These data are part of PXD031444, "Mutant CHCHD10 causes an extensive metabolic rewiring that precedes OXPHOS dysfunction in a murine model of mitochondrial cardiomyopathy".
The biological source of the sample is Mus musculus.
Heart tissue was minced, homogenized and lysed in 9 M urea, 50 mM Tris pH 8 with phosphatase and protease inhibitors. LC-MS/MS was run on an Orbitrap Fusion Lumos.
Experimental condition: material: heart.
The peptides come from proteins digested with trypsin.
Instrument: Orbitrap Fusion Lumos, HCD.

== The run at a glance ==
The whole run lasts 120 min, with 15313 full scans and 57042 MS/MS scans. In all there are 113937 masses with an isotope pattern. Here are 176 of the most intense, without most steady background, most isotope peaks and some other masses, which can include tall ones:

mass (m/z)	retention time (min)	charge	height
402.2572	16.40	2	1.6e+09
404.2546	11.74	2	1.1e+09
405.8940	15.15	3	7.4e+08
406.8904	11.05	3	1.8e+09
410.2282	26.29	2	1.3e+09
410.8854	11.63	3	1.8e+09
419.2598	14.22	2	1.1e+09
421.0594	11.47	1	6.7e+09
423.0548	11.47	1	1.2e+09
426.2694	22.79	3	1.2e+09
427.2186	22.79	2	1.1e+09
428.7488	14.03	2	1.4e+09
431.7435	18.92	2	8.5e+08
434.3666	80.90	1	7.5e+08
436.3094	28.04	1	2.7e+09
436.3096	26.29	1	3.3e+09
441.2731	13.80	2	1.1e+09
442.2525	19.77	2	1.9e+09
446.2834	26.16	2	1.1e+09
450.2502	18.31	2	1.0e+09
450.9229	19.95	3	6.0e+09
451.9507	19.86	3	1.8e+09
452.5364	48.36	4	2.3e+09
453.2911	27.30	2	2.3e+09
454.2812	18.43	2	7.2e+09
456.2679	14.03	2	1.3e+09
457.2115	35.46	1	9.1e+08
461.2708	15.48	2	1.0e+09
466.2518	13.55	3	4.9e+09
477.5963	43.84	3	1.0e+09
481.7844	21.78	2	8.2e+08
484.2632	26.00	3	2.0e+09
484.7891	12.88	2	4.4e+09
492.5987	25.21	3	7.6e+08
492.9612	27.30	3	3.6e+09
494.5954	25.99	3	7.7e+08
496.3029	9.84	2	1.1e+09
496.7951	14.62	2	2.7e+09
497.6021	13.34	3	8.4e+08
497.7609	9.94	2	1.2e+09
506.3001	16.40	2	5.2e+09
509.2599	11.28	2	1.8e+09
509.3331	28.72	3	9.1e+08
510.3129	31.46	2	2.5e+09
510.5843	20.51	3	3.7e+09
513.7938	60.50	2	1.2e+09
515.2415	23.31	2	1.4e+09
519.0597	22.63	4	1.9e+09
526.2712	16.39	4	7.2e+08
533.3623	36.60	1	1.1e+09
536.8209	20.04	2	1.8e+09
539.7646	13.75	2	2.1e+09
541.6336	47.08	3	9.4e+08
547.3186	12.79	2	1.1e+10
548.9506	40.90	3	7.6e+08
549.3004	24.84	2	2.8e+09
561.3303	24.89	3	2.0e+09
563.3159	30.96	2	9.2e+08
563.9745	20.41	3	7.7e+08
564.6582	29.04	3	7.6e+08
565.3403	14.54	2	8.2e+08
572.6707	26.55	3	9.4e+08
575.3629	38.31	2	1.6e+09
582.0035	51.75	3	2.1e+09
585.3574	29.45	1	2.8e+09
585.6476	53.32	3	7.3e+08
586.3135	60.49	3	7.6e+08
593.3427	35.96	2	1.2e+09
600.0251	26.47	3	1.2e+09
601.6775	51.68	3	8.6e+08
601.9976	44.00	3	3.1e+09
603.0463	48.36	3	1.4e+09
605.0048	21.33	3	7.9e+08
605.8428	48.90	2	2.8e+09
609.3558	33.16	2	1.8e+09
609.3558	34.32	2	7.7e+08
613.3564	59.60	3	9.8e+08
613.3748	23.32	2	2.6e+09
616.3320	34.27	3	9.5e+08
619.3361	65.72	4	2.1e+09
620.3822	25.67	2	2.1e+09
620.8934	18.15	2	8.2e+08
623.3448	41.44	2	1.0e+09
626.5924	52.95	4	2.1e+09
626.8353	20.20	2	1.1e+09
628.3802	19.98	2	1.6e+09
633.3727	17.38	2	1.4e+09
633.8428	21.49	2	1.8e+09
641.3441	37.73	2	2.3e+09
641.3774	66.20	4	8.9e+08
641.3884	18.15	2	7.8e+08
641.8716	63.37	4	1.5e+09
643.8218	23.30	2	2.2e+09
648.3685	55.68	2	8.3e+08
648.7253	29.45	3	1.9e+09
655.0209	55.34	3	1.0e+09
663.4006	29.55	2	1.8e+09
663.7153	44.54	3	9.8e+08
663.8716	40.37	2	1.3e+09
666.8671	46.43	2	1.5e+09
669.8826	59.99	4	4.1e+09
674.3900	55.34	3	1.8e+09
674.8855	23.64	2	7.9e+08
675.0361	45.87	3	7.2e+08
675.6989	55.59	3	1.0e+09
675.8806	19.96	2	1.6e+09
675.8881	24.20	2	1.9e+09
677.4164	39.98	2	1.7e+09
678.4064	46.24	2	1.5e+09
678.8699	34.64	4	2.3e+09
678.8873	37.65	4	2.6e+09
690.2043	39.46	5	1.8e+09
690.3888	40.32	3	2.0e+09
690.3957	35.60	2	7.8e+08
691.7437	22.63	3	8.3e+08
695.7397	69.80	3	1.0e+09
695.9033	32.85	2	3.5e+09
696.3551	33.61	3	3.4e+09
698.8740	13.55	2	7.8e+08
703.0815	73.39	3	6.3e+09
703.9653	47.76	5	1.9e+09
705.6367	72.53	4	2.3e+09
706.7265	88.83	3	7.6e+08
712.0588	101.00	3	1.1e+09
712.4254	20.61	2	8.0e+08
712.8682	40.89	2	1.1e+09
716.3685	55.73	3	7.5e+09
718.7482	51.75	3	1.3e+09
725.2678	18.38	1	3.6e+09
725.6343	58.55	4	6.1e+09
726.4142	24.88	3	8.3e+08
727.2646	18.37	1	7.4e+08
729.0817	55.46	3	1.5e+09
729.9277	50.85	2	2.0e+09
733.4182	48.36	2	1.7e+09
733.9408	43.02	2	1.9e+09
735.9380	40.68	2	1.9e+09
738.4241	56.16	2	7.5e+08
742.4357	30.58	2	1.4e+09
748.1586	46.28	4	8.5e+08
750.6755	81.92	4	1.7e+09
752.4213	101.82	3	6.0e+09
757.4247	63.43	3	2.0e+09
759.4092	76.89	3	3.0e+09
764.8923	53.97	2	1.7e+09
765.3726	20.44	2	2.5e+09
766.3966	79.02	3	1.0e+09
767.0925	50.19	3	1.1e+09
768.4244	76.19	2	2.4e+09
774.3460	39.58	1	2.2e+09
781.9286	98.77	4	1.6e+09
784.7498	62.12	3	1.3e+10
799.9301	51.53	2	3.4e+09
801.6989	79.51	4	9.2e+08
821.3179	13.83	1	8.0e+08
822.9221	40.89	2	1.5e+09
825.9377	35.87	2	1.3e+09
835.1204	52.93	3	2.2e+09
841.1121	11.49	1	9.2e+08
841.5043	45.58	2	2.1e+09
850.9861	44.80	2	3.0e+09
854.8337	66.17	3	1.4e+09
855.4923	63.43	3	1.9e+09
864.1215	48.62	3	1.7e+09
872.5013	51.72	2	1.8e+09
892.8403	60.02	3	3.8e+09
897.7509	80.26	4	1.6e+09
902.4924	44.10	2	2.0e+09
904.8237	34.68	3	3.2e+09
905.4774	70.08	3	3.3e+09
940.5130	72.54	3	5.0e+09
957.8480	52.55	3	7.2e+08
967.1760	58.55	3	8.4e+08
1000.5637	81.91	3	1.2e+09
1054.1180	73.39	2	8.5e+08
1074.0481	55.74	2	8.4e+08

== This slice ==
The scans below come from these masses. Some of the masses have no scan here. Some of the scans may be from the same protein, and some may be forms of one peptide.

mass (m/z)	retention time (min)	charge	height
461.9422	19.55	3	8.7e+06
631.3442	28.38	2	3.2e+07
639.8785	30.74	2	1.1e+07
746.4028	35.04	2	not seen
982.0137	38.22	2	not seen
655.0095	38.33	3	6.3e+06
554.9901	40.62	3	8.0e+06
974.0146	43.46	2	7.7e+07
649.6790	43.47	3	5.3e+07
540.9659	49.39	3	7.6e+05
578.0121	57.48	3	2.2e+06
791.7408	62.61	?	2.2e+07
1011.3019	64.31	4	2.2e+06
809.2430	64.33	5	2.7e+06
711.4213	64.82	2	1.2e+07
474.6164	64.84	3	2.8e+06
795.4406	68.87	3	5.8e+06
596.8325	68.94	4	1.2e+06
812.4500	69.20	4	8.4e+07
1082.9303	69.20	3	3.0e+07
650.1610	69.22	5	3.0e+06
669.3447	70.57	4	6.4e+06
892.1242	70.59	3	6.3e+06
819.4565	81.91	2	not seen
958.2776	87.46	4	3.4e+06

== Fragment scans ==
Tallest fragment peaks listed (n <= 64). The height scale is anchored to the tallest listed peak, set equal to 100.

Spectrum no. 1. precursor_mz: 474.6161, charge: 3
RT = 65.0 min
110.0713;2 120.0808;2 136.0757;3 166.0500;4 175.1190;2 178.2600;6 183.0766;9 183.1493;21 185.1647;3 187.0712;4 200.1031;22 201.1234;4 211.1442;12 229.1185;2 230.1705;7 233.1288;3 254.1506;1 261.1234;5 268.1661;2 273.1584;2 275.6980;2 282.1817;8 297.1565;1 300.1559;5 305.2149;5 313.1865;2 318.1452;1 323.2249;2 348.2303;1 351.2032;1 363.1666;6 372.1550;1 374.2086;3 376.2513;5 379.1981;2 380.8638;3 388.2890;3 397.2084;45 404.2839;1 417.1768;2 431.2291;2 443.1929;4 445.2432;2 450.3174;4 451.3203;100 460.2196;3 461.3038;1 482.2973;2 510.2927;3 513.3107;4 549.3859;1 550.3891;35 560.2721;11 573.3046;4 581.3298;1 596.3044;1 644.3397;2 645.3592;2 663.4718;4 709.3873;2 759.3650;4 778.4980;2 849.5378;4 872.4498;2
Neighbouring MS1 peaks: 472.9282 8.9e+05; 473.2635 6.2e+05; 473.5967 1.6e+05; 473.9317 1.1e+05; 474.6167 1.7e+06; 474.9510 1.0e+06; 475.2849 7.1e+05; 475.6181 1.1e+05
Match: AQYPIADLVK[TMTpro] [very strong, 99%]
From: NAD(P) transhydrogenase, mitochondrial (Nnt, Q61941)
Assignments: 451.3203 is y1; 550.3891 is y2; 275.6980 is y2(2+); 663.4718 is y3; 778.4980 is y4; 849.5378 is y5; 200.1031 is b2; 363.1666 is b3; 460.2196 is b4; 573.3046 is b5; 644.3397 is b6; 759.3650 is b7; 872.4498 is b8; 183.0766 is b2-17; 443.1929 is b4-17; 183.1493 is int PI-28; 187.0712 is int AD; 201.1234 is int DL-28; 211.1442 is int PI; 229.1185 is int DL; 233.1288 is int YP-28; 261.1234 is int YP; 282.1817 is int PIA; 300.1559 is int IAD; 374.2086 is int YPI; 397.2084 is int PIAD; 445.2432 is int YPIA; 510.2927 is int PIADL; 136.0757 is imm. Y; 305.2149 is whole tag

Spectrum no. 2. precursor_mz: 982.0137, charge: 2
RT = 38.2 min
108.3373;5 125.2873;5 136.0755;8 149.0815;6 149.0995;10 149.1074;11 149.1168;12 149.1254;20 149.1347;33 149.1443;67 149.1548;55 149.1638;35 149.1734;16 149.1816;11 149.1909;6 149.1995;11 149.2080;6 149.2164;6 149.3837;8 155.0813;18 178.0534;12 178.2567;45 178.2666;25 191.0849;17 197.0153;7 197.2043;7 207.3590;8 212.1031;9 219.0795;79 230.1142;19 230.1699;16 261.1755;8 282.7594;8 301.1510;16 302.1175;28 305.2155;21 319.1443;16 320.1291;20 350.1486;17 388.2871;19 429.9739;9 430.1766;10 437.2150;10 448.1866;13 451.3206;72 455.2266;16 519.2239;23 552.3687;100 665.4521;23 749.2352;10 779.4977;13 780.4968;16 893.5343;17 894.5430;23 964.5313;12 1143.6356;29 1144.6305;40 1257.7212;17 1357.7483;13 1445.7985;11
Match: M[Oxidation]ATQASTLYSNNITK[TMTpro] [very strong, 99%]
From: NAD(P) transhydrogenase, mitochondrial (Nnt, Q61941)
Assignments: 451.3206 is y1; 552.3687 is y2; 665.4521 is y3; 779.4977 is y4; 893.5343 is y5; 1143.6356 is y7; 219.0795 is b2; 320.1291 is b3; 448.1866 is b4; 519.2239 is b5; 155.0813 is b2-64; 302.1175 is b3-18; 430.1766 is b4-18; 455.2266 is b5-64; 191.0849 is a2; 301.1510 is int ATQ; 136.0755 is imm. Y; 305.2155 is whole tag; 1144.6305 is y7 M+1

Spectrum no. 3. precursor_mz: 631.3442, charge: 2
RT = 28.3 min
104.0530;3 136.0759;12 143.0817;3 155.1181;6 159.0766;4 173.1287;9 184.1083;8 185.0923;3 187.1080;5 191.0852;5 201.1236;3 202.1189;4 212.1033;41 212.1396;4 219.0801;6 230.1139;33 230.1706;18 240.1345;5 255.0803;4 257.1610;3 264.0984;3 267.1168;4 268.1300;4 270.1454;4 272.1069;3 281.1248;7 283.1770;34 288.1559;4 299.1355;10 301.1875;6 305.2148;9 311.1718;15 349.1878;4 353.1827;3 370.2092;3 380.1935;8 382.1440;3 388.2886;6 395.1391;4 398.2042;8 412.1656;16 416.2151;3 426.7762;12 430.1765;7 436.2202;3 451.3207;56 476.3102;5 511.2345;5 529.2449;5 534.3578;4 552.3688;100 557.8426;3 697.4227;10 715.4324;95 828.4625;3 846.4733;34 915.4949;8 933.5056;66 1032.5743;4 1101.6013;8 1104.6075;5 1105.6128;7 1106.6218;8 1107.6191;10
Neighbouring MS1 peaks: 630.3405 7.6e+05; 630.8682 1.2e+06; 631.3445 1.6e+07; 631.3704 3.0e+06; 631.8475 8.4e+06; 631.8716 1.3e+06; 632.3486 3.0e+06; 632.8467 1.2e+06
Match: AGTVSMYTK[TMTpro] [very strong, 99%]
From: NAD(P) transhydrogenase, mitochondrial (Nnt, Q61941)
Assignments: 451.3207 is y1; 552.3688 is y2; 715.4324 is y3; 846.4733 is y4; 933.5056 is y5; 1032.5743 is y6; 230.1139 is b3; 416.2151 is b5; 534.3578 is y2-18; 697.4227 is y3-18; 828.4625 is y4-18; 915.4949 is y5-18; 212.1033 is b3-18; 311.1718 is b4-18; 398.2042 is b5-18; 529.2449 is b6-18; 202.1189 is a3; 159.0766 is int GT; 173.1287 is int TV-28; 187.1080 is int VS; 191.0852 is int SM-28; 201.1236 is int TV; 219.0801 is int SM; 270.1454 is int TVS-18; 288.1559 is int TVS; 382.1440 is int SMY; 104.0530 is imm. M; 136.0759 is imm. Y; 305.2148 is whole tag

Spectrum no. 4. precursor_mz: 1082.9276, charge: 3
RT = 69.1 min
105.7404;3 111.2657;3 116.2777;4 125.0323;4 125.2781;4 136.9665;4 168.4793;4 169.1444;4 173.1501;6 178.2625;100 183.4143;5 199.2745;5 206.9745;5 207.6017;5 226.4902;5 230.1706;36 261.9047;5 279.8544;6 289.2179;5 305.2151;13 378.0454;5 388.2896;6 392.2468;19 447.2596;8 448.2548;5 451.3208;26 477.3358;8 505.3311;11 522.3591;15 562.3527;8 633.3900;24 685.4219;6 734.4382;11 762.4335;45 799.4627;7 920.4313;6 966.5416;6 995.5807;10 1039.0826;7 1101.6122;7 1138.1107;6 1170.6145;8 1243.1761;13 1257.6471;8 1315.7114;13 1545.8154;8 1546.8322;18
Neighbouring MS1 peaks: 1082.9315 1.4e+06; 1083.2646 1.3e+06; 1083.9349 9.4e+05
Match: [TMTpro]-SLGAEPLEVDLK[TMTpro]ESGEGQGGYAK[TMTpro] [very strong, 99%]
From: NAD(P) transhydrogenase, mitochondrial (Nnt, Q61941)
Assignments: 451.3208 is y1; 522.3591 is y2; 685.4219 is y3; 799.4627 is y5; 1170.6145 is y9; 1257.6471 is y10; 966.5416 is y13(2+); 1138.1107 is y16(2+); 1243.1761 is y18(2+); 392.2468 is b1; 505.3311 is b2; 562.3527 is b3; 633.3900 is b4; 762.4335 is b5; 1101.6122 is b8; 1315.7114 is b10; 995.5807 is b13(2+); 1039.0826 is b14(2+); 477.3358 is a2; 734.4382 is a5; 305.2151 is whole tag

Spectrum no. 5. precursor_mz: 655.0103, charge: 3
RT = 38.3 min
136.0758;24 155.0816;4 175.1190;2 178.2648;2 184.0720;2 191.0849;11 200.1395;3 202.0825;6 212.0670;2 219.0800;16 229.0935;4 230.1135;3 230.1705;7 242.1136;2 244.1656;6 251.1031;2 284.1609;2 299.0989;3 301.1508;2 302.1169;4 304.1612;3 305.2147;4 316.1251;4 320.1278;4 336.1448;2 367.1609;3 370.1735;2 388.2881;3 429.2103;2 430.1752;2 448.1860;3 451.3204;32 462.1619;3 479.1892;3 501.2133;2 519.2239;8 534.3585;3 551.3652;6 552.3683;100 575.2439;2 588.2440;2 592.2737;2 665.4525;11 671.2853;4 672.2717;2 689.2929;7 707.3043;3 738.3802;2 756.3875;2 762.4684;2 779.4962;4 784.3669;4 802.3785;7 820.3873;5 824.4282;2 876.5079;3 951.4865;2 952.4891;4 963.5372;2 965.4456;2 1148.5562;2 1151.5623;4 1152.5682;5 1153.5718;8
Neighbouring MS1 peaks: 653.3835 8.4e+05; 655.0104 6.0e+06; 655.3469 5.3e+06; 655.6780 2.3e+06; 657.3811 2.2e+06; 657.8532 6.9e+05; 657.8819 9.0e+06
Same neutral mass as scan 2, at another charge and at about the same time. The peaks in common include scan 2's b2, b3, b4, b5, y1, y2, y3 and y4.
Match: M[Oxidation]ATQASTLYSNNITK[TMTpro] [very strong, 99%]
From: NAD(P) transhydrogenase, mitochondrial (Nnt, Q61941)
Assignments: 451.3204 is y1; 552.3683 is y2; 665.4525 is y3; 779.4962 is y4; 219.0800 is b2; 320.1278 is b3; 448.1860 is b4; 519.2239 is b5; 707.3043 is b7; 820.3873 is b8; 534.3585 is y2-18; 762.4684 is y4-17; 876.5079 is y5-17; 963.5372 is y6-17; 155.0816 is b2-64; 302.1169 is b3-18; 430.1752 is b4-18; 501.2133 is b5-18; 588.2440 is b6-18; 689.2929 is b7-18; 756.3875 is b8-64; 802.3785 is b8-18; 965.4456 is b9-18; 191.0849 is a2; 184.0720 is int SN-18; 202.0825 is int SN; 229.0935 is int NN; 230.1135 is int TQ; 251.1031 is int YS; 301.1508 is int ATQ; 316.1251 is int SNN; 429.2103 is int SNNI; 479.1892 is int YSNN; 136.0758 is imm. Y; 305.2147 is whole tag

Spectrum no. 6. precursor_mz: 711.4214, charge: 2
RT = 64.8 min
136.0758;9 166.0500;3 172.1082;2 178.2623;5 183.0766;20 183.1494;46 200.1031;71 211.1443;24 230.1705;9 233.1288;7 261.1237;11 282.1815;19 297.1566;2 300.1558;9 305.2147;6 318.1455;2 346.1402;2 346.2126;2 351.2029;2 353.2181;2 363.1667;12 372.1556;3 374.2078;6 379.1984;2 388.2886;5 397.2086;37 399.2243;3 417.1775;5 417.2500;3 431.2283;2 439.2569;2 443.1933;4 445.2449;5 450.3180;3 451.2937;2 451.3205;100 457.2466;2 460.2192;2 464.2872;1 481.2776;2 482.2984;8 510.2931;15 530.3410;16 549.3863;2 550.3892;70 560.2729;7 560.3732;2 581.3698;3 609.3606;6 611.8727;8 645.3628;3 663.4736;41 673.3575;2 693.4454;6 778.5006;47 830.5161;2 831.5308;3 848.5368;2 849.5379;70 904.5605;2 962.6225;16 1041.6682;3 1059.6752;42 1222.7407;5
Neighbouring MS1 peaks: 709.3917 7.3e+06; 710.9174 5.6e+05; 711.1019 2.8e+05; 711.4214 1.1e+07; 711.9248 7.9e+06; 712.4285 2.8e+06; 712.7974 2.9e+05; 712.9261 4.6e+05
The same neutral mass as scan 1, in a different charge state and at about the same time. Recurring here: that scan's b2, b3, b4, y1, y2, y3, y4 and y5.
Match: AQYPIADLVK[TMTpro] [very strong, 99%]
From: NAD(P) transhydrogenase, mitochondrial (Nnt, Q61941)
Assignments: 451.3205 is y1; 550.3892 is y2; 663.4736 is y3; 778.5006 is y4; 849.5379 is y5; 962.6225 is y6; 1059.6752 is y7; 530.3410 is y7(2+); 1222.7407 is y8; 611.8727 is y8(2+); 200.1031 is b2; 363.1667 is b3; 460.2192 is b4; 831.5308 is y5-18; 1041.6682 is y7-18; 183.0766 is b2-17; 346.1402 is b3-17; 443.1933 is b4-17; 172.1082 is a2; 183.1494 is int PI-28; 211.1443 is int PI; 233.1288 is int YP-28; 261.1237 is int YP; 282.1815 is int PIA; 300.1558 is int IAD; 374.2078 is int YPI; 397.2086 is int PIAD; 399.2243 is int ADLV; 445.2449 is int YPIA; 510.2931 is int PIADL; 609.3606 is int PIADLV; 136.0758 is imm. Y; 305.2147 is whole tag

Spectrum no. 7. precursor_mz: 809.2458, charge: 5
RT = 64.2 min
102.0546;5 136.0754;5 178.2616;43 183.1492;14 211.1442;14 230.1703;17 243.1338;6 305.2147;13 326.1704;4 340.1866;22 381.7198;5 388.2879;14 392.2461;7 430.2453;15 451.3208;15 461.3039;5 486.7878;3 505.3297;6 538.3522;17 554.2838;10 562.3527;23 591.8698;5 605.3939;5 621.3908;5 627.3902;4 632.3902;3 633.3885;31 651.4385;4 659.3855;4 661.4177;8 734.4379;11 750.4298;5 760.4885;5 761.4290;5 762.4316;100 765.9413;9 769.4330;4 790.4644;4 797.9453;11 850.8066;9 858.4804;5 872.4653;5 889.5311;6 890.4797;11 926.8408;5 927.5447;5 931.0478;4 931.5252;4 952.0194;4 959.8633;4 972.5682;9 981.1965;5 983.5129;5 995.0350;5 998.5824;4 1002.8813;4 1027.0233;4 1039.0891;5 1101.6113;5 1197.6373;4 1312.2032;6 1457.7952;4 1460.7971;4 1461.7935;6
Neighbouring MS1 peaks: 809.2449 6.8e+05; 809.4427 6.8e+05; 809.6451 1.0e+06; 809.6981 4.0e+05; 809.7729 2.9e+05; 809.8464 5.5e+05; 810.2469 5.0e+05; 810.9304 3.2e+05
Compared with scan 4, this peptide measures about 795.43 Da heavier. Recurring here: that scan's b1, b2, b3, b4, b5, b8, b14(2+) and y1.
Match: [TMTpro]-SLGAEPLEVDLK[TMTpro]ESGEGQGGYAK[TMTpro]EM[Oxidation]SK[TMTpro] [very strong, 99%]
From: NAD(P) transhydrogenase, mitochondrial (Nnt, Q61941)
Assignments: 451.3208 is y1; 538.3522 is y2; 659.3855 is y6(2+); 769.4330 is y8(2+); 797.9453 is y9(2+); 890.4797 is y11(2+); 983.5129 is y13(2+); 1027.0233 is y14(2+); 981.1965 is y19(3+); 392.2461 is b1; 505.3297 is b2; 562.3527 is b3; 633.3885 is b4; 762.4316 is b5; 972.5682 is b7; 1101.6113 is b8; 931.0478 is b12(2+); 1039.0891 is b14(2+); 621.3908 is y3-64; 750.4298 is y4-64; 627.3902 is y6-64(2+); 765.9413 is y9-64(2+); 858.4804 is y11-64(2+); 995.0350 is y14-64(2+); 605.3939 is a4; 734.4379 is a5; 183.1492 is int PL-28; 211.1442 is int PL; 243.1338 is int LE; 340.1866 is int EPL; 554.2838 is int PLEVD; 661.4177 is int DLK[TMTpro]; 760.4885 is int VDLK[TMTpro]; 790.4644 is int DLK[TMTpro]E; 102.0546 is imm. E; 136.0754 is imm. Y; 305.2147 is whole tag

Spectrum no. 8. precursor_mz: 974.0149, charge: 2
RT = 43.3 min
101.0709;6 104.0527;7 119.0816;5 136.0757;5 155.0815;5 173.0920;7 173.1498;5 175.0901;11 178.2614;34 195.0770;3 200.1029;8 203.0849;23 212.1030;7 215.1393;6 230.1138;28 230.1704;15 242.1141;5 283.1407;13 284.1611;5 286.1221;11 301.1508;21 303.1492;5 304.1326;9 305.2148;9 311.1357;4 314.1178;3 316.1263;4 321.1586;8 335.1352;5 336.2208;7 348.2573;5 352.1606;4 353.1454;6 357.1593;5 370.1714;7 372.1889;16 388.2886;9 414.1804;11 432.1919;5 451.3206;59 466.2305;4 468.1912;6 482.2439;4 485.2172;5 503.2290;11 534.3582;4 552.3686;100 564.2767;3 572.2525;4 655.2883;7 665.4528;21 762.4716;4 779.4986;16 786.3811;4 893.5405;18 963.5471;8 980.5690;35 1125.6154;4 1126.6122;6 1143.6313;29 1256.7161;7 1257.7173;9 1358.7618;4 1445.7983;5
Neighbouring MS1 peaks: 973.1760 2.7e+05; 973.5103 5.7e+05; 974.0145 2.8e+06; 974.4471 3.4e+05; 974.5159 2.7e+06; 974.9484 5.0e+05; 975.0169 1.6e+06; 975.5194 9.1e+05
Compared with scan 5, the neutral mass is about 15.99 Da lighter. The peaks in common include scan 5's y1, y2, y3 and y4. Moved by the same mass: scan 5's b2 to 203.0849, b3 to 304.1326, b4 to 432.1919, b5 to 503.2290.
Match: MATQASTLYSNNITK[TMTpro] [very strong, 99%]
From: NAD(P) transhydrogenase, mitochondrial (Nnt, Q61941)
Assignments: 451.3206 is y1; 552.3686 is y2; 665.4528 is y3; 779.4986 is y4; 893.5405 is y5; 980.5690 is y6; 1143.6313 is y7; 1256.7161 is y8; 203.0849 is b2; 304.1326 is b3; 432.1919 is b4; 503.2290 is b5; 534.3582 is y2-18; 762.4716 is y4-17; 963.5471 is y6-17; 1125.6154 is y7-18; 1126.6122 is y7-17; 286.1221 is b3-18; 414.1804 is b4-18; 485.2172 is b5-18; 572.2525 is b6-18; 786.3811 is b8-18; 175.0901 is a2; 155.0815 is int AT-18; 173.0920 is int AT; 200.1029 is int QA; 212.1030 is int TQ-18; 215.1393 is int TL; 230.1138 is int TQ; 283.1407 is int ATQ-18; 301.1508 is int ATQ; 316.1263 is int SNN; 372.1889 is int ATQA; 101.0709 is imm. Q; 104.0527 is imm. M; 136.0757 is imm. Y; 305.2148 is whole tag; 1257.7173 is y8 M+1

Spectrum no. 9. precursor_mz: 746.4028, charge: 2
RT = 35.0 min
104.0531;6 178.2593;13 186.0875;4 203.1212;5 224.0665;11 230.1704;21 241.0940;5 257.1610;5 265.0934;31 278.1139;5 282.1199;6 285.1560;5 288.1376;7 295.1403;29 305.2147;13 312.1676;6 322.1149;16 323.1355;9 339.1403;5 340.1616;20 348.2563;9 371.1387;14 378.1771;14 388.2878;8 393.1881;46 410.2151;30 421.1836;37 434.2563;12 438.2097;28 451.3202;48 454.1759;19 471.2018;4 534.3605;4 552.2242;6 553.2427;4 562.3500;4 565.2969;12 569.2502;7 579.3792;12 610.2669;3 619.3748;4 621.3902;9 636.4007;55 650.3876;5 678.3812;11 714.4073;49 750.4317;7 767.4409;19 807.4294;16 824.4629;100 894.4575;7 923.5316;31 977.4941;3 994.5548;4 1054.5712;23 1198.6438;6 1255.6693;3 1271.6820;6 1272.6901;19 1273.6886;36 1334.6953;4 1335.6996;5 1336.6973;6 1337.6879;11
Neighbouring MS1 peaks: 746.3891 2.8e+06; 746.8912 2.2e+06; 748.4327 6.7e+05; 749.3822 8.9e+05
Match: [TMTpro]-EMIESM[Oxidation]K[TMTpro] [strong, 90%]
From: NAD(P) transhydrogenase, mitochondrial (Nnt, Q61941)
Assignments: 451.3202 is y1; 434.2563 is b1; 565.2969 is b2; 678.3812 is b3; 807.4294 is b4; 894.4575 is b5; 534.3605 is y2-64; 621.3902 is y3-64; 750.4317 is y4-64; 994.5548 is y6-64; 977.4941 is b6-64; 650.3876 is a3; 714.4073 is precursor-64(2+); 104.0531 is imm. M; 305.2147 is whole tag

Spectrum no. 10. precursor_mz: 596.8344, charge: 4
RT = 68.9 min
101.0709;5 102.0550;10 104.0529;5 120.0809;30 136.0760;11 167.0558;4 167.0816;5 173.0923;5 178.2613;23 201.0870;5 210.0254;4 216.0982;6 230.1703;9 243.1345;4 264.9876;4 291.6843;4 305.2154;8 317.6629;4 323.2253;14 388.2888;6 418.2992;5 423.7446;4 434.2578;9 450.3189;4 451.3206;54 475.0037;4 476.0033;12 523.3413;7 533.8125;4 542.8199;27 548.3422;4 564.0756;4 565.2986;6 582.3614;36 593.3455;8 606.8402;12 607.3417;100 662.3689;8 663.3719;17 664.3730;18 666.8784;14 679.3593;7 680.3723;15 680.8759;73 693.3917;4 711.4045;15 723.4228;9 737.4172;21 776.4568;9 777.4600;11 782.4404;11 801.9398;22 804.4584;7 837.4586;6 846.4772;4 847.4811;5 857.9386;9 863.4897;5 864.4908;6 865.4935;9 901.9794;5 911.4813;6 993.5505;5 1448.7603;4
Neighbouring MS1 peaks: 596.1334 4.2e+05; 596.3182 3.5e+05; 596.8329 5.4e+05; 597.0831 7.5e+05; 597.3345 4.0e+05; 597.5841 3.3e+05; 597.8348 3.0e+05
Match: [TMTpro]-EMSK[TMTpro]EFIEAEMK[TMTpro] [very strong, 99%]
From: NAD(P) transhydrogenase, mitochondrial (Nnt, Q61941)
Assignments: 451.3206 is y1; 582.3614 is y2; 291.6843 is y2(2+); 711.4045 is y3; 782.4404 is y4; 911.4813 is y5; 434.2578 is b1; 565.2986 is b2; 542.8199 is b4(2+); 607.3417 is b5(2+); 680.8759 is b6(2+); 737.4172 is b7(2+); 801.9398 is b8(2+); 837.4586 is b9(2+); 901.9794 is b10(2+); 693.3917 is y3-18; 533.8125 is b4-18(2+); 173.0923 is int EA-28; 201.0870 is int EA; 243.1345 is int IE; 102.0550 is imm. E; 104.0529 is imm. M; 120.0809 is imm. F; 305.2154 is whole tag

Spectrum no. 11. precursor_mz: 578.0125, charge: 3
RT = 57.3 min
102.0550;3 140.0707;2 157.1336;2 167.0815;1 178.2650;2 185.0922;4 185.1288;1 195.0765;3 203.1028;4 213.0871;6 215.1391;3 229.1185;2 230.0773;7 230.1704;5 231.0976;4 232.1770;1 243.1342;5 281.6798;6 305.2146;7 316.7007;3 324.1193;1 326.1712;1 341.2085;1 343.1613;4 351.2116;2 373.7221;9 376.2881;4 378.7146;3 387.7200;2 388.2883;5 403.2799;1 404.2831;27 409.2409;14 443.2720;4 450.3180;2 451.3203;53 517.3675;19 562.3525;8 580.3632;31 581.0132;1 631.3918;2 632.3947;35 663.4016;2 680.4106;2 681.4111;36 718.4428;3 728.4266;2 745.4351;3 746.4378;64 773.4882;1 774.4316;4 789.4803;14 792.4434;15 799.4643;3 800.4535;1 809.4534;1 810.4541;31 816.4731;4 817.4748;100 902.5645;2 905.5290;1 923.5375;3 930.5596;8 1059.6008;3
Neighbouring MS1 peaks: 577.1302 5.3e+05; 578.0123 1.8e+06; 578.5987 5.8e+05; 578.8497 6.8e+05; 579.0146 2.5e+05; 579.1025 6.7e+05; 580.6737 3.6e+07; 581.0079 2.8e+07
Match: [TMTpro]-TRTELFDLK[TMTpro] picked at isotope +1 [strong, 90%]
From: Protein CASP (Cux1, P70403)
Assignments: 451.3203 is y1; 562.3525 is b2; 281.6798 is b2(2+); 663.4016 is b3; 792.4434 is b4; 905.5290 is b5; 809.4534 is y4-17; 774.4316 is b4-18; 387.7200 is b4-18(2+); 102.0550 is imm. E; 810.4541 is y4-17 M+1

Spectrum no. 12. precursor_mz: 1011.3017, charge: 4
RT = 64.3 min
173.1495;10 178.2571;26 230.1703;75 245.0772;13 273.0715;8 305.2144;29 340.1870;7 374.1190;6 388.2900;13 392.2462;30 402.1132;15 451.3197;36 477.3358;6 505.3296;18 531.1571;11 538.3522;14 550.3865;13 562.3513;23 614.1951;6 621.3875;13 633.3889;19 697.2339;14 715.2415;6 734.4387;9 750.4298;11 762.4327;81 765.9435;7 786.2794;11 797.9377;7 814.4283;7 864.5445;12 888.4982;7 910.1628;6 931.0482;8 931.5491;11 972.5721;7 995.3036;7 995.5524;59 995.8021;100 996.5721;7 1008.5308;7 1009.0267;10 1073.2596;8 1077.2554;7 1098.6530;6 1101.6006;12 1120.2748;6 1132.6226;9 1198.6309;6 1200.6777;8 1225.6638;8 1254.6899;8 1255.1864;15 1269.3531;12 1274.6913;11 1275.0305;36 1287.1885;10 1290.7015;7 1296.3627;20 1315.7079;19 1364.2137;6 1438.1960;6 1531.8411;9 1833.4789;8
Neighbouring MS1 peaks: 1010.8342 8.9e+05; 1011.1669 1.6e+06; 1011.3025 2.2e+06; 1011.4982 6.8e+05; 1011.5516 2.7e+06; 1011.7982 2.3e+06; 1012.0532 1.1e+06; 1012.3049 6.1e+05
The same neutral mass as scan 7, in a different charge state and at about the same time. Recurring here: that scan's b4, b5, b7, b8, b12(2+), y1, y2 and y9(2+).
Match: [TMTpro]-SLGAEPLEVDLK[TMTpro]ESGEGQGGYAK[TMTpro]EM[Oxidation]SK[TMTpro] [very strong, 99%]
From: NAD(P) transhydrogenase, mitochondrial (Nnt, Q61941)
Assignments: 451.3197 is y1; 538.3522 is y2; 814.4283 is y4; 797.9377 is y9(2+); 392.2462 is b1; 505.3296 is b2; 562.3513 is b3; 633.3889 is b4; 762.4327 is b5; 972.5721 is b7; 1101.6006 is b8; 1200.6777 is b9; 1315.7079 is b10; 931.0482 is b12(2+); 621.3875 is y3-64; 750.4298 is y4-64; 765.9435 is y9-64(2+); 477.3358 is a2; 734.4387 is a5; 995.3036 is precursor-64(4+); 340.1870 is int EPL; 305.2144 is whole tag; 931.5491 is b12(2+) M+1

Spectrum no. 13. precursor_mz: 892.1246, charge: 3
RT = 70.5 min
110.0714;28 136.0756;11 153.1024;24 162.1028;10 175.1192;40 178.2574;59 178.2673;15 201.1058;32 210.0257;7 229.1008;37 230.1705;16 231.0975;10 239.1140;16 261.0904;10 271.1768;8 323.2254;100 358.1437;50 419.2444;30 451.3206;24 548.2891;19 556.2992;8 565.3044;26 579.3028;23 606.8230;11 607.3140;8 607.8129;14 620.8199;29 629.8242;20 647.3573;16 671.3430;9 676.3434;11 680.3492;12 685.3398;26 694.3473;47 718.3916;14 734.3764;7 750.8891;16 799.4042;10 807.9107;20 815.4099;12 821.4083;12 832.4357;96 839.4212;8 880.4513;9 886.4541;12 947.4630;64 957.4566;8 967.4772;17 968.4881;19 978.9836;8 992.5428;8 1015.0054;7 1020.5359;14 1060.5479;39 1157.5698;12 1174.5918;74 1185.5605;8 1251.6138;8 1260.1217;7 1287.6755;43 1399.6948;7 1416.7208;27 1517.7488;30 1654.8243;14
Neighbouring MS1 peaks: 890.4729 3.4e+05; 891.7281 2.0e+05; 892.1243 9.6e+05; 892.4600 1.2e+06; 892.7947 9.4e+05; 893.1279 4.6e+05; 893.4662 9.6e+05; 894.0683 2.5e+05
Match: [TMTpro]-PMEISGTHTEINLDNAVEMIR [very strong, 99%]
From: NAD(P) transhydrogenase, mitochondrial (Nnt, Q61941)
Assignments: 175.1192 is y1; 419.2444 is y3; 548.2891 is y4; 647.3573 is y5; 718.3916 is y6; 832.4357 is y7; 947.4630 is y8; 1060.5479 is y9; 1174.5918 is y10; 1287.6755 is y11; 1416.7208 is y12; 1654.8243 is y14; 1020.5359 is b7; 579.3028 is b8(2+); 629.8242 is b9(2+); 694.3473 is b10(2+); 750.8891 is b11(2+); 807.9107 is b12(2+); 978.9836 is b15(2+); 271.1768 is y2-17; 815.4099 is y7-17; 1157.5698 is y10-17; 1399.6948 is y12-17; 620.8199 is b9-18(2+); 685.3398 is b10-18(2+); 799.4042 is b12-17(2+); 1185.5605 is b19-17(2+); 992.5428 is a7; 886.4541 is precursor-17(3+); 231.0975 is int TE; 239.1140 is int TH; 261.0904 is int ME; 110.0714 is imm. H

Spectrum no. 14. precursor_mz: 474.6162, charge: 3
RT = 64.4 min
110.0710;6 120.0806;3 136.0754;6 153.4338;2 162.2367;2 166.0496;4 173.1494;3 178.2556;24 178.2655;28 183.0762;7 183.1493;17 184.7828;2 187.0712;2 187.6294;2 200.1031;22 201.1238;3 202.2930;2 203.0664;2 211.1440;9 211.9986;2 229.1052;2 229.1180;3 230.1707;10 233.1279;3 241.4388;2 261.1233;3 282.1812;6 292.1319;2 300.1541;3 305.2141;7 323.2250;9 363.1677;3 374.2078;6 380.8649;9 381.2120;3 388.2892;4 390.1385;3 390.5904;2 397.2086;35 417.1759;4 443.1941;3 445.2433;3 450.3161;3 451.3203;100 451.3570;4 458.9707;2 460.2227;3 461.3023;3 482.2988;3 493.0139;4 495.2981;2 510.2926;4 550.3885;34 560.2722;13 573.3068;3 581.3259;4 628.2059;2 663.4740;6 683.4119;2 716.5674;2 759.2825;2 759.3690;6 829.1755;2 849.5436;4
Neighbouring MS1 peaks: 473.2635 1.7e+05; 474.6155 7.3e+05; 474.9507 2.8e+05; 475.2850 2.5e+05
The same precursor as scan 1. Recurring here: that scan's b3, b4, b5, b7, y1, y2, y3 and y5.
Match: AQYPIADLVK[TMTpro] [very strong, 99%]
From: NAD(P) transhydrogenase, mitochondrial (Nnt, Q61941)
Assignments: 451.3203 is y1; 550.3885 is y2; 663.4740 is y3; 849.5436 is y5; 200.1031 is b2; 363.1677 is b3; 460.2227 is b4; 573.3068 is b5; 759.3690 is b7; 183.0762 is b2-17; 443.1941 is b4-17; 183.1493 is int PI-28; 187.0712 is int AD; 201.1238 is int DL-28; 211.1440 is int PI; 229.1180 is int DL; 233.1279 is int YP-28; 261.1233 is int YP; 282.1812 is int PIA; 292.1319 is int QY; 300.1541 is int IAD; 374.2078 is int YPI; 397.2086 is int PIAD; 445.2433 is int YPIA; 510.2926 is int PIADL; 136.0754 is imm. Y; 305.2141 is whole tag

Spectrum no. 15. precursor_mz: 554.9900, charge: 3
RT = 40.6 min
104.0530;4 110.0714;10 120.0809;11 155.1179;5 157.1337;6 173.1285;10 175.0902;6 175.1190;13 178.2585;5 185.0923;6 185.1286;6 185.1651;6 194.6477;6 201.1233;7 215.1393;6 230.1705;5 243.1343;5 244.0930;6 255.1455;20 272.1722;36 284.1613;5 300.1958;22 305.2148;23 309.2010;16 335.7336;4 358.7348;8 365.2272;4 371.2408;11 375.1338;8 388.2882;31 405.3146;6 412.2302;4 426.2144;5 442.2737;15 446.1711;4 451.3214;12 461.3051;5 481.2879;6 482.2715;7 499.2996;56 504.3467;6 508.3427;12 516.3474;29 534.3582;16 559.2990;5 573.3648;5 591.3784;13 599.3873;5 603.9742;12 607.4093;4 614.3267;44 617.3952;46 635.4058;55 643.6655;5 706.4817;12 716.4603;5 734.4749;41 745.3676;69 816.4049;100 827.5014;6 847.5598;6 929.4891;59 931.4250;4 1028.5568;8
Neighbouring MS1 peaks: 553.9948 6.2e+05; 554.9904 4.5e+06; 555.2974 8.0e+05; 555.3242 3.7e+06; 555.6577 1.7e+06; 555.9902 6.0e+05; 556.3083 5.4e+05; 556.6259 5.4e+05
Match: K[TMTpro]TTVLAMDQVPR [very strong, 98%]
From: NAD(P) transhydrogenase, mitochondrial (Nnt, Q61941)
Assignments: 175.1190 is y1; 272.1722 is y2; 371.2408 is y3; 499.2996 is y4; 614.3267 is y5; 745.3676 is y6; 816.4049 is y7; 929.4891 is y8; 1028.5568 is y9; 534.3582 is b2; 635.4058 is b3; 734.4749 is b4; 847.5598 is b5; 255.1455 is y2-17; 481.2879 is y4-18; 482.2715 is y4-17; 516.3474 is b2-18; 617.3952 is b3-18; 309.2010 is b3-18(2+); 716.4603 is b4-18; 358.7348 is b4-18(2+); 405.3146 is a1; 607.4093 is a3; 706.4817 is a4; 157.1337 is int LA-28; 173.1285 is int TV-28; 185.1286 is int LA; 201.1233 is int TV; 244.0930 is int DQ; 375.1338 is int MDQ; 446.1711 is int AMDQ; 104.0530 is imm. M; 305.2148 is whole tag

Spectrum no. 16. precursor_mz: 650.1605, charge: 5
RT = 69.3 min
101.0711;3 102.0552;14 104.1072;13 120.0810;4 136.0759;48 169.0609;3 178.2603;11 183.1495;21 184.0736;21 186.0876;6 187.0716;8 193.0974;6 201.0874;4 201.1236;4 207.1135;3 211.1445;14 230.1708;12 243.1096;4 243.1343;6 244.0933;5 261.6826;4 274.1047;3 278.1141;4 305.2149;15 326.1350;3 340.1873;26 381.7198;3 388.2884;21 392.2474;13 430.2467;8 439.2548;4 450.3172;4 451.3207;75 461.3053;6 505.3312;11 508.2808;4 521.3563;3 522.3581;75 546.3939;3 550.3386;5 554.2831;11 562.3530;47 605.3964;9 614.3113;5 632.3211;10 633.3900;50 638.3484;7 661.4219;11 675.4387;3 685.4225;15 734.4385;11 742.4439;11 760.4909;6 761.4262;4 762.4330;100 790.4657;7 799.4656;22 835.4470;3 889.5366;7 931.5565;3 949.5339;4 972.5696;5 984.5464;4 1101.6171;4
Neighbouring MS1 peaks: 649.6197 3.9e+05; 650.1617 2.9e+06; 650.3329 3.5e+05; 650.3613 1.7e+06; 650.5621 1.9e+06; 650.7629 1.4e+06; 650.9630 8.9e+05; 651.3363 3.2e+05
Same neutral mass as scan 4, in a different charge state and at about the same time. The peaks in common include that scan's b3, b4, b5, b8, y1, y2, y3 and y5.
Match: [TMTpro]-SLGAEPLEVDLK[TMTpro]ESGEGQGGYAK[TMTpro] [very strong, 99%]
From: NAD(P) transhydrogenase, mitochondrial (Nnt, Q61941)
Assignments: 451.3207 is y1; 522.3581 is y2; 261.6826 is y2(2+); 685.4225 is y3; 742.4439 is y4; 799.4656 is y5; 984.5464 is y7; 392.2474 is b1; 505.3312 is b2; 562.3530 is b3; 633.3900 is b4; 762.4330 is b5; 972.5696 is b7; 1101.6171 is b8; 605.3964 is a4; 734.4385 is a5; 169.0609 is int GE-18; 183.1495 is int PL-28; 186.0876 is int GQ; 187.0716 is int GE; 201.0874 is int AE; 211.1445 is int PL; 243.1096 is int GQG; 243.1343 is int LE; 244.0933 is int GEG; 274.1047 is int ESG; 278.1141 is int GGY; 340.1873 is int EPL; 439.2548 is int PLEV; 546.3939 is int LK[TMTpro]; 554.2831 is int PLEVD; 661.4219 is int DLK[TMTpro]; 675.4387 is int LK[TMTpro]E; 760.4909 is int VDLK[TMTpro]; 790.4657 is int DLK[TMTpro]E; 101.0711 is imm. Q; 102.0552 is imm. E; 136.0759 is imm. Y; 305.2149 is whole tag

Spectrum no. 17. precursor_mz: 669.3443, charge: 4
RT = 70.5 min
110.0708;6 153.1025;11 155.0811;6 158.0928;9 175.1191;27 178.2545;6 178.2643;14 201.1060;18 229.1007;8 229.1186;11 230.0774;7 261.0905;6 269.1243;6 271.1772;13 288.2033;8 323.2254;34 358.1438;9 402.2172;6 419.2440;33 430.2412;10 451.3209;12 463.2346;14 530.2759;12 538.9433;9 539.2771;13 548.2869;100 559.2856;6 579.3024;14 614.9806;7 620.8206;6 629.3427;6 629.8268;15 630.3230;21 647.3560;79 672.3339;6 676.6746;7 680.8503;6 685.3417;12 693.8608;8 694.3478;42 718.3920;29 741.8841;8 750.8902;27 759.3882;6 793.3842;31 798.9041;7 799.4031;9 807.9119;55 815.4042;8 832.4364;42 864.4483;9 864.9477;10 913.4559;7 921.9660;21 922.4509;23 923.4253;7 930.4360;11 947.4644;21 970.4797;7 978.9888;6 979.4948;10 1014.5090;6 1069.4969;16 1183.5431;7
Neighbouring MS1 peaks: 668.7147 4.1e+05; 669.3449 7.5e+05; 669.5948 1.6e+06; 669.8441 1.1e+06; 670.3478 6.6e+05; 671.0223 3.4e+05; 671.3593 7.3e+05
Same neutral mass as scan 13, in a different charge state and at about the same time. The peaks in common include scan 13's b15(2+), y1, y3, y4, y5, y6, y7 and y8.
Match: [TMTpro]-PMEISGTHTEINLDNAVEMIR [very strong, 99%]
From: NAD(P) transhydrogenase, mitochondrial (Nnt, Q61941)
Assignments: 175.1191 is y1; 288.2033 is y2; 419.2440 is y3; 548.2869 is y4; 647.3560 is y5; 718.3920 is y6; 832.4364 is y7; 947.4644 is y8; 759.3882 is y13(2+); 579.3024 is b8(2+); 629.8268 is b9(2+); 694.3478 is b10(2+); 750.8902 is b11(2+); 807.9119 is b12(2+); 864.4483 is b13(2+); 921.9660 is b14(2+); 978.9888 is b15(2+); 1014.5090 is b16(2+); 158.0928 is y1-17; 271.1772 is y2-17; 402.2172 is y3-17; 530.2759 is y4-18; 629.3427 is y5-18; 630.3230 is y5-17; 815.4042 is y7-17; 930.4360 is y8-17; 620.8206 is b9-18(2+); 685.3417 is b10-18(2+); 741.8841 is b11-18(2+); 798.9041 is b12-18(2+); 799.4031 is b12-17(2+); 913.4559 is b14-17(2+); 970.4797 is b15-17(2+); 229.1186 is int LD; 230.0774 is int DN; 261.0905 is int ME; 110.0708 is imm. H; 864.9477 is b13(2+) M+1; 979.4948 is b15(2+) M+1

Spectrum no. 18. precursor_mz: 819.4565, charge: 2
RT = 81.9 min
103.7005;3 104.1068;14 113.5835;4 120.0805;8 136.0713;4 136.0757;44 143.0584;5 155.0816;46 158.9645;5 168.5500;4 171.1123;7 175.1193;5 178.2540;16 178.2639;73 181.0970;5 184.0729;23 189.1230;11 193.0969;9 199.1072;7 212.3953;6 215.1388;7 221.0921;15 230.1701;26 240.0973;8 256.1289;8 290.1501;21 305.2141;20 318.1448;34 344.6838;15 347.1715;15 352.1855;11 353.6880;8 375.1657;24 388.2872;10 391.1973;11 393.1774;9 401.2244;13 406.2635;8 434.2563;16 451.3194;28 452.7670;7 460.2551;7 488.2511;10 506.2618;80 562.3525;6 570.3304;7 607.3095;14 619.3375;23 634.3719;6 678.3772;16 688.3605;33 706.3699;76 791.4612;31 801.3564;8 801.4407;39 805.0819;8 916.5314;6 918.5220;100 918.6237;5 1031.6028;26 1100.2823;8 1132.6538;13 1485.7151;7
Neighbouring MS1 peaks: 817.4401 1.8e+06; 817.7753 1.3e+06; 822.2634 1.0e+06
Match: [TMTpro]-EANSIVITPGYGL [very strong, 99%]
From: NAD(P) transhydrogenase, mitochondrial (Nnt, Q61941)
Assignments: 189.1230 is y2; 352.1855 is y3; 506.2618 is y5; 607.3095 is y6; 434.2563 is b1; 619.3375 is b3; 706.3699 is b4; 918.5220 is b6; 1031.6028 is b7; 1132.6538 is b8; 171.1123 is y2-18; 391.1973 is y4-18; 688.3605 is b4-18; 801.4407 is b5-18; 406.2635 is a1; 678.3772 is a4; 155.0816 is int PG; 181.0970 is int TP-18; 193.0969 is int GY-28; 199.1072 is int TP; 215.1388 is int IT; 221.0921 is int GY; 256.1289 is int TPG; 318.1448 is int PGY; 375.1657 is int PGYG; 136.0757 is imm. Y; 305.2141 is whole tag

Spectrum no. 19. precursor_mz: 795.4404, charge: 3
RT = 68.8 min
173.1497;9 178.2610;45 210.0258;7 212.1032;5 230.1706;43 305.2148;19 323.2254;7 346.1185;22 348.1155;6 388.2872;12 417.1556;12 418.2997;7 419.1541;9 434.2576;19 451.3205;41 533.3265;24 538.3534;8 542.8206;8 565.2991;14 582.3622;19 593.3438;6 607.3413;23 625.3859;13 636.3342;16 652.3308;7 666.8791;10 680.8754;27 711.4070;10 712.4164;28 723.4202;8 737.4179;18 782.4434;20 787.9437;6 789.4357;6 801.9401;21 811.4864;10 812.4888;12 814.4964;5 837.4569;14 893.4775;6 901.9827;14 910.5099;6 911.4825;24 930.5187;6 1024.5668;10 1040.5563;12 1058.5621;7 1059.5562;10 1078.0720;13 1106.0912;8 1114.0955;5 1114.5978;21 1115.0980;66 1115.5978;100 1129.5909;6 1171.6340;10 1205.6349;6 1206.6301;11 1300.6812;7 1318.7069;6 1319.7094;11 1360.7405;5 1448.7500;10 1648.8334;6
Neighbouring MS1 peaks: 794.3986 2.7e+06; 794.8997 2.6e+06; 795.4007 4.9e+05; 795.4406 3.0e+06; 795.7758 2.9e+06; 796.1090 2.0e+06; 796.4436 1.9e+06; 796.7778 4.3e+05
Same neutral mass as scan 10, at another charge and at about the same time. Shared peaks include scan 10's b8(2+), b9(2+), b10(2+), y1, y2, y3, y4 and y5.
Match: [TMTpro]-EMSK[TMTpro]EFIEAEMK[TMTpro] [very strong, 99%]
From: NAD(P) transhydrogenase, mitochondrial (Nnt, Q61941)
Assignments: 451.3205 is y1; 582.3622 is y2; 711.4070 is y3; 782.4434 is y4; 911.4825 is y5; 1024.5668 is y6; 1171.6340 is y7; 1300.6812 is y8; 910.5099 is y10(2+); 434.2576 is b1; 565.2991 is b2; 652.3308 is b3; 542.8206 is b4(2+); 607.3413 is b5(2+); 1360.7405 is b6; 680.8754 is b6(2+); 737.4179 is b7(2+); 801.9401 is b8(2+); 837.4569 is b9(2+); 901.9827 is b10(2+); 893.4775 is y5-18; 789.4357 is precursor-18(3+); 305.2148 is whole tag

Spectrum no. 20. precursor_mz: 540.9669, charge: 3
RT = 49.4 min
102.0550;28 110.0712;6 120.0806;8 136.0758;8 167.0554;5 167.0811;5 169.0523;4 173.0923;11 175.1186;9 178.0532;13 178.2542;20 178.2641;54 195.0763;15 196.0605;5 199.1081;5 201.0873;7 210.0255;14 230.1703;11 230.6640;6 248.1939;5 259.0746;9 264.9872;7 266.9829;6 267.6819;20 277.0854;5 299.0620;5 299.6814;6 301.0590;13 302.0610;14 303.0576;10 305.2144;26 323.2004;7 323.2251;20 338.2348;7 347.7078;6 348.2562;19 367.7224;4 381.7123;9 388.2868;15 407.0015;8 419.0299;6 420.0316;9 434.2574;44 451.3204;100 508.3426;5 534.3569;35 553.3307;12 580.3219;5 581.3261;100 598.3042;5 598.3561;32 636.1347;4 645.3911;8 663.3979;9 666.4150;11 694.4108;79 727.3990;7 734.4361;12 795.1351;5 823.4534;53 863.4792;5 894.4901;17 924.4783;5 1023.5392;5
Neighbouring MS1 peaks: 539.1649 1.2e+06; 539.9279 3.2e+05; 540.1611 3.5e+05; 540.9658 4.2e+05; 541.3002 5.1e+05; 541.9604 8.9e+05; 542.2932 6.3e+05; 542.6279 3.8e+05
Match: [TMTpro]-EFIEAEM[Oxidation]K[TMTpro] [very strong, 99%]
From: NAD(P) transhydrogenase, mitochondrial (Nnt, Q61941)
Assignments: 451.3204 is y1; 598.3561 is y2; 299.6814 is y2(2+); 727.3990 is y3; 434.2574 is b1; 581.3261 is b2; 694.4108 is b3; 823.4534 is b4; 894.4901 is b5; 1023.5392 is b6; 534.3569 is y2-64; 267.6819 is y2-64(2+); 663.3979 is y3-64; 734.4361 is y4-64; 863.4792 is y5-64; 553.3307 is a2; 666.4150 is a3; 173.0923 is int EA-28; 201.0873 is int EA; 259.0746 is int EM[Oxidation]-18; 277.0854 is int EM[Oxidation]; 102.0550 is imm. E; 120.0806 is imm. F; 305.2144 is whole tag

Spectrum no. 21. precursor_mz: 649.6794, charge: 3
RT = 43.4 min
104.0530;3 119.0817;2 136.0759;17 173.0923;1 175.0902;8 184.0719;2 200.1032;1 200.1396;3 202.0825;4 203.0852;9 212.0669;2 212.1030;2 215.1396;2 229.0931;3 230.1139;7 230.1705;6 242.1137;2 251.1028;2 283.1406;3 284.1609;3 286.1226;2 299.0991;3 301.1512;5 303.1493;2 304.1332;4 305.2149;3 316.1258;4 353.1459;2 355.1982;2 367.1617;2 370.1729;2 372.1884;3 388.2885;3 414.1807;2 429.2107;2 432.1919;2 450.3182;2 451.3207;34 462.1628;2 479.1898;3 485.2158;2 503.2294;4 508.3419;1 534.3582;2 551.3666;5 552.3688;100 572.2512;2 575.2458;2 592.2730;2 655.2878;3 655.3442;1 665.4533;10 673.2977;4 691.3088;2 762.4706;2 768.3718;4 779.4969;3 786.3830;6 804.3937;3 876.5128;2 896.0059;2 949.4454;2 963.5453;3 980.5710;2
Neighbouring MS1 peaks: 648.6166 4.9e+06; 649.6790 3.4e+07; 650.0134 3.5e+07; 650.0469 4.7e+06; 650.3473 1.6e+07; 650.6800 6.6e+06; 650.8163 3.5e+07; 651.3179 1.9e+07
The same neutral mass as scan 8, in a different charge state and at about the same time. The peaks in common include scan 8's b3, b4, b5, y1, y2, y3, y4 and y6.
Match: MATQASTLYSNNITK[TMTpro] [very strong, 99%]
From: NAD(P) transhydrogenase, mitochondrial (Nnt, Q61941)
Assignments: 451.3207 is y1; 552.3688 is y2; 665.4533 is y3; 779.4969 is y4; 980.5710 is y6; 203.0852 is b2; 304.1332 is b3; 432.1919 is b4; 503.2294 is b5; 691.3088 is b7; 804.3937 is b8; 534.3582 is y2-18; 762.4706 is y4-17; 876.5128 is y5-17; 963.5453 is y6-17; 286.1226 is b3-18; 414.1807 is b4-18; 485.2158 is b5-18; 572.2512 is b6-18; 673.2977 is b7-18; 786.3830 is b8-18; 949.4454 is b9-18; 175.0902 is a2; 173.0923 is int AT; 184.0719 is int SN-18; 200.1032 is int QA; 202.0825 is int SN; 212.1030 is int TQ-18; 215.1396 is int TL; 229.0931 is int NN; 230.1139 is int TQ; 251.1028 is int YS; 283.1406 is int ATQ-18; 301.1512 is int ATQ; 316.1258 is int SNN; 372.1884 is int ATQA; 429.2107 is int SNNI; 479.1898 is int YSNN; 104.0530 is imm. M; 136.0759 is imm. Y; 305.2149 is whole tag

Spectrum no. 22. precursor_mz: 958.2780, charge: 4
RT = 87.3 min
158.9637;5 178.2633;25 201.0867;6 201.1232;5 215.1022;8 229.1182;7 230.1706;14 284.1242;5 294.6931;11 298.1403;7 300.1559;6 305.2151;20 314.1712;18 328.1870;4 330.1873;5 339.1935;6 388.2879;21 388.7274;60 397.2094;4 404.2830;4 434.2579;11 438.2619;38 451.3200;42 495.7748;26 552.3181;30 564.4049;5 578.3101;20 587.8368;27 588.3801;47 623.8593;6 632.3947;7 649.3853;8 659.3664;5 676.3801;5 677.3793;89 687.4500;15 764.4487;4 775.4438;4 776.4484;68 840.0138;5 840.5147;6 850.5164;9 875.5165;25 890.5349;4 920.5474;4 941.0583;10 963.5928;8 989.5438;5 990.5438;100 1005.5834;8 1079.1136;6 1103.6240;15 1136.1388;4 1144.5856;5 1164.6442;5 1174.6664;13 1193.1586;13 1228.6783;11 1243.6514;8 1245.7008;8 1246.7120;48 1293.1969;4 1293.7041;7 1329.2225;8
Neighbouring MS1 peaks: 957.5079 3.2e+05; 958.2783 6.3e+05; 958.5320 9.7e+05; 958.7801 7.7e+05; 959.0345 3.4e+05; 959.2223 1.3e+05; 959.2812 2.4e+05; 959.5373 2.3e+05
Match: [TMTpro]-EGSVVVDLAAEAGGNFETTK[TMTpro]PGELYVHK[TMTpro] [very strong, 99%]
From: NAD(P) transhydrogenase, mitochondrial (Nnt, Q61941)
Assignments: 451.3200 is y1; 588.3801 is y2; 294.6931 is y2(2+); 687.4500 is y3; 850.5164 is y4; 963.5928 is y5; 1246.7120 is y8; 623.8593 is y8(2+); 840.0138 is y9(2+); 890.5349 is y10(2+); 941.0583 is y11(2+); 1005.5834 is y12(2+); 1079.1136 is y13(2+); 1136.1388 is y14(2+); 1164.6442 is y15(2+); 1193.1586 is y16(2+); 1228.6783 is y17(2+); 1293.1969 is y18(2+); 434.2579 is b1; 578.3101 is b3; 677.3793 is b4; 776.4484 is b5; 875.5165 is b6; 990.5438 is b7; 1103.6240 is b8; 1174.6664 is b9; 1245.7008 is b10; 659.3664 is b4-18; 649.3853 is a4; 201.0867 is int AE; 201.1232 is int DL-28; 215.1022 is int VD; 229.1182 is int DL; 284.1242 is int PGE; 300.1559 is int DLA; 314.1712 is int VVD; 328.1870 is int VDL; 397.2094 is int PGEL; 764.4487 is int ETTK[TMTpro]; 305.2151 is whole tag; 840.5147 is y9(2+) M+1; 1293.7041 is y18(2+) M+1

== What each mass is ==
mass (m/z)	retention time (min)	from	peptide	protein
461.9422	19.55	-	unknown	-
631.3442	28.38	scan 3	AGTVSMYTK[TMTpro]	Nnt
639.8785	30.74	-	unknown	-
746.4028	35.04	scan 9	[TMTpro]-EMIESM[Oxidation]K[TMTpro]	Nnt
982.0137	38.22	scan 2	M[Oxidation]ATQASTLYSNNITK[TMTpro]	Nnt
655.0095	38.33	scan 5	M[Oxidation]ATQASTLYSNNITK[TMTpro]	Nnt
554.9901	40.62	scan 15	K[TMTpro]TTVLAMDQVPR	Nnt
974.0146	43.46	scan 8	MATQASTLYSNNITK[TMTpro]	Nnt
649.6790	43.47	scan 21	MATQASTLYSNNITK[TMTpro]	Nnt
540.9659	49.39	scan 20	[TMTpro]-EFIEAEM[Oxidation]K[TMTpro]	Nnt
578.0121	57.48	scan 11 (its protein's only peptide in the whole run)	[TMTpro]-TRTELFDLK[TMTpro] picked at isotope +1	Cux1 (rests on one peptide)
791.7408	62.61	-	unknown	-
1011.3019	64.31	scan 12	[TMTpro]-SLGAEPLEVDLK[TMTpro]ESGEGQGGYAK[TMTpro]EM[Oxidation]SK[TMTpro]	Nnt
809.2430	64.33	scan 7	[TMTpro]-SLGAEPLEVDLK[TMTpro]ESGEGQGGYAK[TMTpro]EM[Oxidation]SK[TMTpro]	Nnt
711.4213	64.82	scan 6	AQYPIADLVK[TMTpro]	Nnt
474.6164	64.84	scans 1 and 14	AQYPIADLVK[TMTpro]	Nnt
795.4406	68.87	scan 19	[TMTpro]-EMSK[TMTpro]EFIEAEMK[TMTpro]	Nnt
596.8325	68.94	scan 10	[TMTpro]-EMSK[TMTpro]EFIEAEMK[TMTpro]	Nnt
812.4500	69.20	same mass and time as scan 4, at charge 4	[TMTpro]-SLGAEPLEVDLK[TMTpro]ESGEGQGGYAK[TMTpro]	Nnt
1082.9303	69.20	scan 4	[TMTpro]-SLGAEPLEVDLK[TMTpro]ESGEGQGGYAK[TMTpro]	Nnt
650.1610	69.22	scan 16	[TMTpro]-SLGAEPLEVDLK[TMTpro]ESGEGQGGYAK[TMTpro]	Nnt
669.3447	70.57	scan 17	[TMTpro]-PMEISGTHTEINLDNAVEMIR	Nnt
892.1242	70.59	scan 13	[TMTpro]-PMEISGTHTEINLDNAVEMIR	Nnt
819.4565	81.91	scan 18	[TMTpro]-EANSIVITPGYGL	Nnt
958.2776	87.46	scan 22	[TMTpro]-EGSVVVDLAAEAGGNFETTK[TMTpro]PGELYVHK[TMTpro]	Nnt

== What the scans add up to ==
- Scans 1, 2, 3, 4, 5, 6, 7, 8, 9, 10, 12, 13, 14, 15, 16, 17, 18, 19, 20, 21 and 22: 12 peptides of NAD(P) transhydrogenase, mitochondrial (Nnt, Q61941). These scans cover residues 171-182, 268-302, 332-366, 380-394, 463-471, 902-935 and 940-949 of its 1086 residues.